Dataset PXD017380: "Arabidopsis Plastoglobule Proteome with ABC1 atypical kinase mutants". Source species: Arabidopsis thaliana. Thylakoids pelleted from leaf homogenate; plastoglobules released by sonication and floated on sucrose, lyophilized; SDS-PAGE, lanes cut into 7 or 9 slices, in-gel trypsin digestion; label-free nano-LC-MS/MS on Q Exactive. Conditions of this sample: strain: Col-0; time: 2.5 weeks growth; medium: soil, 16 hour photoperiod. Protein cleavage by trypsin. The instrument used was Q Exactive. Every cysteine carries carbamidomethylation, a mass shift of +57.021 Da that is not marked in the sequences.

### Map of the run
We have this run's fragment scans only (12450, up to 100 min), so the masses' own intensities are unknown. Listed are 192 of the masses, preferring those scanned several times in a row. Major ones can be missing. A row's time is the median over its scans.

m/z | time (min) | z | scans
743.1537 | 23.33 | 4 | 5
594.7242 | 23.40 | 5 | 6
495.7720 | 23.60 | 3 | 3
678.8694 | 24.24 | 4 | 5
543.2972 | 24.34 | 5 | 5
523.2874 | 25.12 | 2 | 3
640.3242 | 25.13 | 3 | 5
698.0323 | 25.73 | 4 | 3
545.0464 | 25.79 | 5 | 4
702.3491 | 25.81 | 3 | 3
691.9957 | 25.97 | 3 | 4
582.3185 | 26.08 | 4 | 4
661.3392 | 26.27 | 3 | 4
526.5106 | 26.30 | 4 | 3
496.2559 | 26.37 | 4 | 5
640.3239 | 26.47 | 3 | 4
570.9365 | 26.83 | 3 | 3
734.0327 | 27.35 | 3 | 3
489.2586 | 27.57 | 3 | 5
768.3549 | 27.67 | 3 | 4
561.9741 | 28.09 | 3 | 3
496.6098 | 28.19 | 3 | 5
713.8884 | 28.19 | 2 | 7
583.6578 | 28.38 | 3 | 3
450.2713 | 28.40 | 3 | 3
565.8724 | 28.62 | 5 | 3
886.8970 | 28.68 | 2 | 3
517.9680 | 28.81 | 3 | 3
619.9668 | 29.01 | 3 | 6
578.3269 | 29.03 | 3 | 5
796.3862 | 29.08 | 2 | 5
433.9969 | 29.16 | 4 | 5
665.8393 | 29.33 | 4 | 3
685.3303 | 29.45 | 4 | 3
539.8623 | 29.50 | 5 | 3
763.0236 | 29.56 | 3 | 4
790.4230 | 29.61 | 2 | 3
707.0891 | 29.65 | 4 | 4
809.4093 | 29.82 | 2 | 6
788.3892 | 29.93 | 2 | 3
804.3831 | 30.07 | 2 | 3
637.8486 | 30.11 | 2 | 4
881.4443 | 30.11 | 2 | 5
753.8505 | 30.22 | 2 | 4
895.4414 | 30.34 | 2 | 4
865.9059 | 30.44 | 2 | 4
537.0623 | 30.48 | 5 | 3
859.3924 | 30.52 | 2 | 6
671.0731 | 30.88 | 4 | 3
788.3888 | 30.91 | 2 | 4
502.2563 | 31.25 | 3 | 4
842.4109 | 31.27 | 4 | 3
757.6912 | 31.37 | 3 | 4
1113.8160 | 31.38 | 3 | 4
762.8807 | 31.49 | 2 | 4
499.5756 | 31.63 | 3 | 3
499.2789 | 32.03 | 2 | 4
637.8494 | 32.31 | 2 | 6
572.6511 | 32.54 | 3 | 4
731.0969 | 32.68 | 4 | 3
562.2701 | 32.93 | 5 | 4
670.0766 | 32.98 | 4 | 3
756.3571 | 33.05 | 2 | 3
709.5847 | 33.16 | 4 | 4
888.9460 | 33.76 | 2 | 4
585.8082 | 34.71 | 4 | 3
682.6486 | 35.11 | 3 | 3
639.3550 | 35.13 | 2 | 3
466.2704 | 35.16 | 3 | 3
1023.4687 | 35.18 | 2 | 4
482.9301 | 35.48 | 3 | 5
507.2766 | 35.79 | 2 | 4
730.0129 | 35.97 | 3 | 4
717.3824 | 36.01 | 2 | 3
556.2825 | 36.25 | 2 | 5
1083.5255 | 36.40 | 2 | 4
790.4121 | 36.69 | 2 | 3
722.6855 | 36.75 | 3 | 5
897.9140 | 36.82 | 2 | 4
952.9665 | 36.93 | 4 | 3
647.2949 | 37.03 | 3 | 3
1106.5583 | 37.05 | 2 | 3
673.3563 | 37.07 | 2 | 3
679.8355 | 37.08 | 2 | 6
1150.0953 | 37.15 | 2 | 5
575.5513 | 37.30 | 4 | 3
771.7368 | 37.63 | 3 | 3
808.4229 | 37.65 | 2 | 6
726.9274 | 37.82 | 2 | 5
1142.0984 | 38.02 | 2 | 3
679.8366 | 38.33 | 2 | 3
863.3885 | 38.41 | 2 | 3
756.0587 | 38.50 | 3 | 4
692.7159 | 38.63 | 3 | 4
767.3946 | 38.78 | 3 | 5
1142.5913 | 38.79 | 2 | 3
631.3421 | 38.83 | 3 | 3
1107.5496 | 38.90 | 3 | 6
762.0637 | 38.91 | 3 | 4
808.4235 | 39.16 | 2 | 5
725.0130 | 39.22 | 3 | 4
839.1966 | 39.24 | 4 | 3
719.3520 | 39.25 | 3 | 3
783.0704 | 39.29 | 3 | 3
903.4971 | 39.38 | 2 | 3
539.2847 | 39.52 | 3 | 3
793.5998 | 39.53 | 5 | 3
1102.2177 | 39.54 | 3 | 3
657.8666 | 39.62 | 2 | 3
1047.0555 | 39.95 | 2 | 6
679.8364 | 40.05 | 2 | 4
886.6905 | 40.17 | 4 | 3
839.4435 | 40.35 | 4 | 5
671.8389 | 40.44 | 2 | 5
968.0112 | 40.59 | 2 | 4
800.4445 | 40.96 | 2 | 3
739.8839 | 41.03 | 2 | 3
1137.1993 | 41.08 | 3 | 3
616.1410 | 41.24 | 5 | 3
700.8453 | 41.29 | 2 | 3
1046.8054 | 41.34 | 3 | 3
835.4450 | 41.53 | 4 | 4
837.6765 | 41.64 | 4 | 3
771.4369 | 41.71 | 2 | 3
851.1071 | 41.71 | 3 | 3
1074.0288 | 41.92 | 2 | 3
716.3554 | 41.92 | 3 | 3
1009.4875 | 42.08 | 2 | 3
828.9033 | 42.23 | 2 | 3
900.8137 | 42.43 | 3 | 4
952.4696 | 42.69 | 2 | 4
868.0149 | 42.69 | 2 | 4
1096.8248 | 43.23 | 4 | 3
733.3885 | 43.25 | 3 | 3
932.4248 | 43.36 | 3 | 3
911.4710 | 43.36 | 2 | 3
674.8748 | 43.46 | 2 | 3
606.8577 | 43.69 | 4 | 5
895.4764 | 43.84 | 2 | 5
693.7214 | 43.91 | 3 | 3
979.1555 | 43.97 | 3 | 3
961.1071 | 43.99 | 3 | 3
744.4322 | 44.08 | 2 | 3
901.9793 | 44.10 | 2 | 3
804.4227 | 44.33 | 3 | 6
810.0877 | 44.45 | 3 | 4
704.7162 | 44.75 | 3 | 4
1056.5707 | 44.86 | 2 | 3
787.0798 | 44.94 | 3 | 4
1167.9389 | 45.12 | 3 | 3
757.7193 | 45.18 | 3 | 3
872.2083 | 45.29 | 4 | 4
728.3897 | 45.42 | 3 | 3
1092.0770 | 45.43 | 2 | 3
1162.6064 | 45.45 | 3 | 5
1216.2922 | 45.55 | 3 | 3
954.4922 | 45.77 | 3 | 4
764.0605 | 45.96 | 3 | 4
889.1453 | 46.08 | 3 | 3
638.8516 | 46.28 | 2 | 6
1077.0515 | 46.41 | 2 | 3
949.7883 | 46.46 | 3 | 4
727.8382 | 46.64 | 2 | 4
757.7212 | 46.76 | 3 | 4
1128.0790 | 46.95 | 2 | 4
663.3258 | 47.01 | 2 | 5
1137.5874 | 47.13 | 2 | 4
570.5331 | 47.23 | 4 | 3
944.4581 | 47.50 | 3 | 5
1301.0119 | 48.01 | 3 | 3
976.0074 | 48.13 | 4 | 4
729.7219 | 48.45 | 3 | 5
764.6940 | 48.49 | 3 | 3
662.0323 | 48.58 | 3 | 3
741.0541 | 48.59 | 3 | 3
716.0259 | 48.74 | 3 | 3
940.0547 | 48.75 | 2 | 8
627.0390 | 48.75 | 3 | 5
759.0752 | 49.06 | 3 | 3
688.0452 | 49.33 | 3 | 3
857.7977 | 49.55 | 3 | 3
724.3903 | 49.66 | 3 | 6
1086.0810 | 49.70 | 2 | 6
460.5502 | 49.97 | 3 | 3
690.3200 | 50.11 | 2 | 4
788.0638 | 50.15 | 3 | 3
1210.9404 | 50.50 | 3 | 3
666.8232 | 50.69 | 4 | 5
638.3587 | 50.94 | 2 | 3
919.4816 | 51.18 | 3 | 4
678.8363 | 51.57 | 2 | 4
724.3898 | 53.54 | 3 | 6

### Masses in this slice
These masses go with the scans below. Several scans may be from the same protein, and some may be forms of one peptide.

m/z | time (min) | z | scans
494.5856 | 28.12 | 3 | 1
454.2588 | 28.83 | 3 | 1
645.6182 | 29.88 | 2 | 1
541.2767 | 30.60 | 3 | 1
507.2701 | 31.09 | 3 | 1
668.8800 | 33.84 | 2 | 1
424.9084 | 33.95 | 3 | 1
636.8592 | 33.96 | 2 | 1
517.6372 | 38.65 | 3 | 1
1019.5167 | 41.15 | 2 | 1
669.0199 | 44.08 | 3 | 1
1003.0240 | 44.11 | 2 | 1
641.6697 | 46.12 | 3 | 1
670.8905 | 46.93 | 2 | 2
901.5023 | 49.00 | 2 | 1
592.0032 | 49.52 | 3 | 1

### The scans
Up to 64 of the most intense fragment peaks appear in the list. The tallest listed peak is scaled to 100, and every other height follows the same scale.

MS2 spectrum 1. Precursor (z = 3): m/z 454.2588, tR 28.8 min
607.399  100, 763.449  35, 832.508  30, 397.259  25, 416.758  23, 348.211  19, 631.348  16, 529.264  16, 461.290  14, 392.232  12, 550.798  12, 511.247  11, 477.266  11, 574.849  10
Likeliest peptide: IDVSNPQPIHLK
How sure: 90%
Source protein: hypothetical protein (AT9943_LOCUS14298, A0A7G2EWY5)
Annotated peaks: 397.259 is y3 +HLK | 607.399 is y5 +PI | 832.508 is y7 +PQ | 416.758 is y7^2+ | 529.264 is b5 | 461.290 is internal-PIHL

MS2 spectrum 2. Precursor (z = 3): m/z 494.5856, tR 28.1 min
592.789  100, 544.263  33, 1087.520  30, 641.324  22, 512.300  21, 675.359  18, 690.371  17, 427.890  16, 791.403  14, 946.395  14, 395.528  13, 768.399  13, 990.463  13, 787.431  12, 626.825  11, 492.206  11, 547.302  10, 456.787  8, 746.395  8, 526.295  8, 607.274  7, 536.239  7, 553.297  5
Likeliest peptide: LSPPPDEAYSLHR
How sure: 99%
Source protein: Protein ABC transporter 1, mitochondrial (ABC1, Q9SBB2)
Annotated peaks: 675.359 is y5 | 746.395 is y6 +A | 990.463 is y8 +DE | 1087.520 is y9 +P | 544.263 is y9^2+ | 592.789 is y10^2+ +P | 395.528 is y10^3+ | 536.239 is internal-PPPDE | 607.274 is internal-PPPDEA

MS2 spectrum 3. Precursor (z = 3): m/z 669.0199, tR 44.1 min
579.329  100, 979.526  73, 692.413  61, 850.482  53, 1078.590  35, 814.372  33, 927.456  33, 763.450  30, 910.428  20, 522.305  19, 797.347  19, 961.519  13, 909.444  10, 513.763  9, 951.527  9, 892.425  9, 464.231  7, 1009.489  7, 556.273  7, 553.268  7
Likeliest peptide: NTGVQANELVESALGYIAR
How sure: 90%
Source protein: Probable acyl-CoA dehydrogenase IBR3 (IBR3, Q8RWZ3)
Annotated peaks: 522.305 is y4 | 579.329 is y5 +G | 692.413 is y6 +L | 763.450 is y7 +A | 850.482 is y8 +S | 979.526 is y9 +E | 1078.590 is y10 +V | 814.372 is b8 | 927.456 is b9 +L | 961.519 is y9-H2O | 797.347 is b8-NH3 | 909.444 is b9-H2O | 910.428 is b9-NH3

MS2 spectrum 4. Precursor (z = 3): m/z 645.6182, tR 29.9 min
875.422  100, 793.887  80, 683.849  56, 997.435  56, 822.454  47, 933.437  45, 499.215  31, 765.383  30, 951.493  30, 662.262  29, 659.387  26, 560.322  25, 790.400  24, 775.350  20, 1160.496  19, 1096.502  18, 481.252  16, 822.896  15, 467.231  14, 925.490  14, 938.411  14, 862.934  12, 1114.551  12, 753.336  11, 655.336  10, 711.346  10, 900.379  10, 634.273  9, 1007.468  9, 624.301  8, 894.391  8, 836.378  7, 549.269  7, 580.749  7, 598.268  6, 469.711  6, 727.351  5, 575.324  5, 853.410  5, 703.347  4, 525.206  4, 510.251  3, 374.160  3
Likeliest peptide: FM(ox)ETHIYPM(ox)ENEFSK
How sure: 99%
Source protein: Probable acyl-CoA dehydrogenase IBR3 (IBR3, Q8RWZ3)
Annotated peaks: 510.251 is y4 | 624.301 is y5 +N | 753.336 is y6 +E | 900.379 is y7 +M(ox) | 997.435 is y8 +P | 499.215 is y8^2+ | 1160.496 is y9 +Y | 580.749 is y9^2+ | 894.391 is y14^2+ | 525.206 is b4 | 662.262 is b5 +H | 775.350 is b6 +I | 938.411 is b7 +Y | 469.711 is b7^2+ | 836.378 is y7-CH4SO | 933.437 is y8-CH4SO | 1096.502 is y9-CH4SO | 598.268 is b5-CH4SO | 711.346 is b6-CH4SO

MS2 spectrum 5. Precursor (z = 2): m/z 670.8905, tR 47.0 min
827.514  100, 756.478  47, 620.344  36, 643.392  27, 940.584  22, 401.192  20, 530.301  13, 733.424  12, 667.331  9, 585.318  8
Likeliest peptide: VDWIALINQLR
How sure: 99%
Source protein: Small ribosomal subunit protein mS77 (rPPR2) (NFD5, Q8LEZ4)
Annotated peaks: 643.392 is y5 | 756.478 is y6 +L | 827.514 is y7 +A

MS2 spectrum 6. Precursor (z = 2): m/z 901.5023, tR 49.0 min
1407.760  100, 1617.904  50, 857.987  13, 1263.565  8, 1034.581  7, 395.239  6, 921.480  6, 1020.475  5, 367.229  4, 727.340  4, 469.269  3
Likeliest peptide: SPPLPYLLSW(diox)LLQSR
How sure: 35%
Alternative assignments: other (confidence 65%)
Source protein: Translocase of chloroplast 159, chloroplastic (TOC159, O81283), if the peptide is right
Annotated peaks: 921.480 is y7 | 1034.581 is y8 +L | 1407.760 is y11 +PYL | 1617.904 is y13 +PL | 857.987 is y14^2+ +P

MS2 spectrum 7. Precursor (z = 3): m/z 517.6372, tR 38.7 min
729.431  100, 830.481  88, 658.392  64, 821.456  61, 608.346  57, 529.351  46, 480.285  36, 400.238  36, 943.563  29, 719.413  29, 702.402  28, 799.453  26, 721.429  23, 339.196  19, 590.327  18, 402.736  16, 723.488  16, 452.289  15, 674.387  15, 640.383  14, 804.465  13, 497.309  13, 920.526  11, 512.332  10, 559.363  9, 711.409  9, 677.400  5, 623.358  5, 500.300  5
Likeliest peptide: TPAPIQITAEQILR
How sure: 90%
Source protein: Cell cycle control crn (Crooked neck) protein-like (Q8GTX9)
Annotated peaks: 529.351 is y4 | 658.392 is y5 +E | 729.431 is y6 +A | 830.481 is y7 +T | 943.563 is y8 +I | 480.285 is b5 | 608.346 is b6 +Q | 721.429 is b7 +I | 640.383 is y5-H2O | 804.465 is b8-H2O | 452.289 is a5

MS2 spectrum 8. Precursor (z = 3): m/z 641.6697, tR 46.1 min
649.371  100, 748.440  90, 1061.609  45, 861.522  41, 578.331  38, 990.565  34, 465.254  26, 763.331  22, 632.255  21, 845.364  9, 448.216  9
Likeliest peptide: FDGNSELVAELVALNGFK
How sure: 90%
Source protein: Rhodanese-like domain-containing protein 4, chloroplastic (STR4, Q9M158)
Annotated peaks: 465.254 is y4 | 578.331 is y5 +L | 649.371 is y6 +A | 748.440 is y7 +V | 861.522 is y8 +L | 990.565 is y9 +E | 1061.609 is y10 +A | 763.331 is b7 | 448.216 is y4-NH3 | 845.364 is b8-NH3

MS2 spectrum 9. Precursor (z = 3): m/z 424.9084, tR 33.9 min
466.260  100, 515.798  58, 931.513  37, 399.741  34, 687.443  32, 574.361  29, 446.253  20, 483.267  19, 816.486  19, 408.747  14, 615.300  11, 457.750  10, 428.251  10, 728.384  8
Likeliest peptide: ELVDELKEIGK
How sure: 99%
Source protein: Rhodanese-like domain-containing protein 4, chloroplastic (STR4, Q9M158)
Annotated peaks: 574.361 is y5 | 687.443 is y6 +L | 816.486 is y7 +E | 408.747 is y7^2+ | 931.513 is y8 +D | 466.260 is y8^2+ | 515.798 is y9^2+ +V | 428.251 is y4-H2O | 399.741 is y7-H2O^2+ | 457.750 is y8-NH3^2+

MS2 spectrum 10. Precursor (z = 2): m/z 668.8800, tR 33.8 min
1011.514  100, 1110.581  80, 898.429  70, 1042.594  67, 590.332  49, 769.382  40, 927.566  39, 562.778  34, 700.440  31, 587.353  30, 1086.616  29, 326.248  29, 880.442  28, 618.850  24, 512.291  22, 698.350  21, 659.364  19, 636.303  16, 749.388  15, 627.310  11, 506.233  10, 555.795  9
Likeliest peptide: LLVLEAADHLDK
How sure: 99%
Source protein: Probable acyl-CoA dehydrogenase IBR3 (IBR3, Q8RWZ3)
Annotated peaks: 627.310 is y5 | 698.350 is y6 +A | 769.382 is y7 +A | 898.429 is y8 +E | 1011.514 is y9 +L | 1110.581 is y10 +V | 555.795 is y10^2+ | 326.248 is b3 +LLV
Likely interfering peptide: VGHDNLIGEIIR/2 at m/z 668.38, with 587.353 is y5 | 700.440 is y6 | 927.566 is y8 | 1042.594 is y9

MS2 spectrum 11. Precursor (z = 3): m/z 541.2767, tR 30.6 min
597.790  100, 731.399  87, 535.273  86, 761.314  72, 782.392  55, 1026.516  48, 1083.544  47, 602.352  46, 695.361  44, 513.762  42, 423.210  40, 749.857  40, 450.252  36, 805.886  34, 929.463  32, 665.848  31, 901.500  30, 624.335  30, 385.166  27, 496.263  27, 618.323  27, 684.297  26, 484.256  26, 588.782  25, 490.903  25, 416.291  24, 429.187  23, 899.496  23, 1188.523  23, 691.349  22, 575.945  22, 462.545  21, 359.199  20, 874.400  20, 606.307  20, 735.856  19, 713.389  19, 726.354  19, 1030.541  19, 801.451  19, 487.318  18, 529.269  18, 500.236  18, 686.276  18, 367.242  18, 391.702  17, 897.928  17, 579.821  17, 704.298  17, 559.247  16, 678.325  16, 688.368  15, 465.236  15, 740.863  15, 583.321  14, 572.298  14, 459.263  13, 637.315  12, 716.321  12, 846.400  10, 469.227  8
Likeliest peptide: QYGDKEGIEDAIVGK
How sure: 99%
Source protein: Cell cycle control crn (Crooked neck) protein-like (Q8GTX9)
Annotated peaks: 416.291 is y4 | 487.318 is y5 +A | 602.352 is y6 +D | 731.399 is y7 +E | 901.500 is y9 +GI | 1030.541 is y10 +E | 579.821 is y11^2+ +K | 665.848 is y13^2+ +GD | 713.389 is y7-H2O | 704.298 is b6-NH3 | 761.314 is b7-NH3 | 874.400 is b8-NH3 | 559.247 is b10-H2O^2+ | 1188.523 is b11-H2O | 535.273 is precursor-H2O^3+

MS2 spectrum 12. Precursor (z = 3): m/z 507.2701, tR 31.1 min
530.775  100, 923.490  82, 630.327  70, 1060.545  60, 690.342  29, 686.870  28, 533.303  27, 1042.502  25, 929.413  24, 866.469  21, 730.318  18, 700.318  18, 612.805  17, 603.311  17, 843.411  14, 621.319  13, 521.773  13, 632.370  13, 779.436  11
Likeliest peptide: FIAQHGSFVSDLAK
How sure: 99%
Source protein: Probable acyl-CoA dehydrogenase IBR3 (IBR3, Q8RWZ3)
Annotated peaks: 632.370 is y6 | 779.436 is y7 +F | 866.469 is y8 +S | 923.490 is y9 +G | 1060.545 is y10 +H | 530.775 is y10^2+ | 630.327 is y12^2+ +AQ | 686.870 is y13^2+ +I | 521.773 is y10-H2O^2+ | 621.319 is y12-H2O^2+

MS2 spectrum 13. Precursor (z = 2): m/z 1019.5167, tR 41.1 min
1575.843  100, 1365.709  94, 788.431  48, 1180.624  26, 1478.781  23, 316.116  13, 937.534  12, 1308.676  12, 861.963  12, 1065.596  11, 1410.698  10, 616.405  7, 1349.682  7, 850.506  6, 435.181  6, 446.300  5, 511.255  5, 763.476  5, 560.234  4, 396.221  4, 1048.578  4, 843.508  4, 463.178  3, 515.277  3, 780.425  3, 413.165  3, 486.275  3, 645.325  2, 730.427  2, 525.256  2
Likeliest peptide: EADFPIGQDQSSFGLSLVK
How sure: 99%
Source protein: Translocase of chloroplast 159, chloroplastic (TOC159, O81283)
Annotated peaks: 446.300 is y4 | 616.405 is y6 +GL | 763.476 is y7 +F | 850.506 is y8 +S | 937.534 is y9 +S | 1065.596 is y10 +Q | 1180.624 is y11 +D | 1308.676 is y12 +Q | 1365.709 is y13 +G | 1478.781 is y14 +I | 1575.843 is y15 +P | 788.431 is y15^2+ | 861.963 is y16^2+ +F | 316.116 is b3 +EAD | 463.178 is b4 +F | 560.234 is b5 +P | 1048.578 is y10-NH3 | 511.255 is internal-PIGQD

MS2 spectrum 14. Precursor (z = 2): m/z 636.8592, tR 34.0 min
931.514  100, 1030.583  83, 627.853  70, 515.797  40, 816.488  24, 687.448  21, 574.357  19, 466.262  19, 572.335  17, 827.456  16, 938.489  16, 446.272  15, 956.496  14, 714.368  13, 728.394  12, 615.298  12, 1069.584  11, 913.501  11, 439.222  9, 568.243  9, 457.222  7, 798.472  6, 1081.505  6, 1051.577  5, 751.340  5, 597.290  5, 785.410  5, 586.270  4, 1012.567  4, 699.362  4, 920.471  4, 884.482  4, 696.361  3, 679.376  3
Same neutral mass as scan 9, at another charge and at about the same time. Shared peaks include that scan's y5, y6, y7, y8, y8^2+ and y9^2+.
Likeliest peptide: ELVDELKEIGK
How sure: 99%
Source protein: Rhodanese-like domain-containing protein 4, chloroplastic (STR4, Q9M158)
Annotated peaks: 446.272 is y4 | 574.357 is y5 +K | 687.448 is y6 +L | 816.488 is y7 +E | 931.514 is y8 +D | 466.262 is y8^2+ | 1030.583 is y9 +V | 515.797 is y9^2+ | 572.335 is y10^2+ +L | 457.222 is b4 | 586.270 is b5 +E | 699.362 is b6 +L | 827.456 is b7 +K | 956.496 is b8 +E | 1069.584 is b9 +I | 798.472 is y7-H2O | 913.501 is y8-H2O | 1012.567 is y9-H2O | 439.222 is b4-H2O | 938.489 is b8-H2O | 1051.577 is b9-H2O | 627.853 is precursor-H2O^2+

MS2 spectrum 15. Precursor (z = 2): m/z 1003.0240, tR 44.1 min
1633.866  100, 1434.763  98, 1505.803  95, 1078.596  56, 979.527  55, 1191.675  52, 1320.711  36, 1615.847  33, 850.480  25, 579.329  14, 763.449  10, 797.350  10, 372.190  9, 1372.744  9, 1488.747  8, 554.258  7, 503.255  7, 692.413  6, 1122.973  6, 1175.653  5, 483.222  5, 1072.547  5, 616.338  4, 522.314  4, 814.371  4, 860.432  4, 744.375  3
The same neutral mass as scan 3, in a different charge state and at about the same time. The peaks in common include scan 3's b8, y5, y6, y7, y8, y9 and y10.
Likeliest peptide: NTGVQANELVESALGYIAR
How sure: 99%
Source protein: Probable acyl-CoA dehydrogenase IBR3 (IBR3, Q8RWZ3)
Annotated peaks: 579.329 is y5 | 692.413 is y6 +L | 763.449 is y7 +A | 850.480 is y8 +S | 979.527 is y9 +E | 1078.596 is y10 +V | 1191.675 is y11 +L | 1320.711 is y12 +E | 1434.763 is y13 +N | 1505.803 is y14 +A | 1633.866 is y15 +Q | 372.190 is b4 | 814.371 is b8 | 1615.847 is y15-H2O | 483.222 is b5-NH3 | 554.258 is b6-NH3 | 797.350 is b8-NH3

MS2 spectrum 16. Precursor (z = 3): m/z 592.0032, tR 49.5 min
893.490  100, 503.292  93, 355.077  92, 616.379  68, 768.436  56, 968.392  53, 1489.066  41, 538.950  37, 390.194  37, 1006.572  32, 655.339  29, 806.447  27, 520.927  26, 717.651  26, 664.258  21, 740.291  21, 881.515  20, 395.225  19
Likeliest peptide: SPPLPYLLSW(kyn)LLQSR
How sure: 90%
Source protein: Translocase of chloroplast 159, chloroplastic (TOC159, O81283)
Annotated peaks: 503.292 is y4 | 616.379 is y5 +L | 806.447 is y6 +W(kyn) | 893.490 is y7 +S | 1006.572 is y8 +L | 395.225 is b4 | 655.339 is b6 +PY | 768.436 is b7 +L | 881.515 is b8 +L

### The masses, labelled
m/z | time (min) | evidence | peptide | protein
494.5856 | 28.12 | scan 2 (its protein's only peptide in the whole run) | LSPPPDEAYSLHR | ABC1 (rests on one peptide)
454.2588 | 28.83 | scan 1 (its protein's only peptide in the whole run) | IDVSNPQPIHLK | hypothetical protein (A0A7G2EWY5) (rests on one peptide)
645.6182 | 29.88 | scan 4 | FM(ox)ETHIYPM(ox)ENEFSK | IBR3
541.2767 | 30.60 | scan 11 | QYGDKEGIEDAIVGK | Cell cycle control crn (Crooked neck) protein-like (Q8GTX9)
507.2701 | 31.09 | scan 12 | FIAQHGSFVSDLAK | IBR3
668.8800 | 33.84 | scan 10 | LLVLEAADHLDK | IBR3
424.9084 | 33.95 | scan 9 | ELVDELKEIGK | STR4
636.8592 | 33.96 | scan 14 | ELVDELKEIGK | STR4
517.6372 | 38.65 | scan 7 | TPAPIQITAEQILR | Cell cycle control crn (Crooked neck) protein-like (Q8GTX9)
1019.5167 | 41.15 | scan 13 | EADFPIGQDQSSFGLSLVK | TOC159
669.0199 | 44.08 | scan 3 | NTGVQANELVESALGYIAR | IBR3
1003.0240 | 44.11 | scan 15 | NTGVQANELVESALGYIAR | IBR3
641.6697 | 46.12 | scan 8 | FDGNSELVAELVALNGFK | STR4
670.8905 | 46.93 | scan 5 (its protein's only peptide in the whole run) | VDWIALINQLR | NFD5 (rests on one peptide)
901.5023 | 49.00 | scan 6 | SPPLPYLLSW(diox)LLQSR (only a guess) | TOC159, if the peptide is right
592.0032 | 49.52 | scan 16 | SPPLPYLLSW(kyn)LLQSR | TOC159

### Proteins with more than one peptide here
- Scans 3, 4, 10, 12 and 15: 4 peptides of Probable acyl-CoA dehydrogenase IBR3 (IBR3, Q8RWZ3). These scans cover residues 353-371, 416-430, 712-725 and 735-746 of its 824 residues.
- Scans 7 and 11: 2 peptides of Cell cycle control crn (Crooked neck) protein-like (Q8GTX9). These scans cover residues 34-47 and 311-325 of its 705 residues.
- Scans 8, 9 and 14: 2 peptides of Rhodanese-like domain-containing protein 4, chloroplastic (STR4, Q9M158). These scans cover residues 209-226 and 342-352 of its 466 residues.
- Scans 13 and 16: 2 peptides of Translocase of chloroplast 159, chloroplastic (TOC159, O81283). These scans cover residues 1095-1109 and 1408-1426 of its 1503 residues. Scan 6 may belong here too.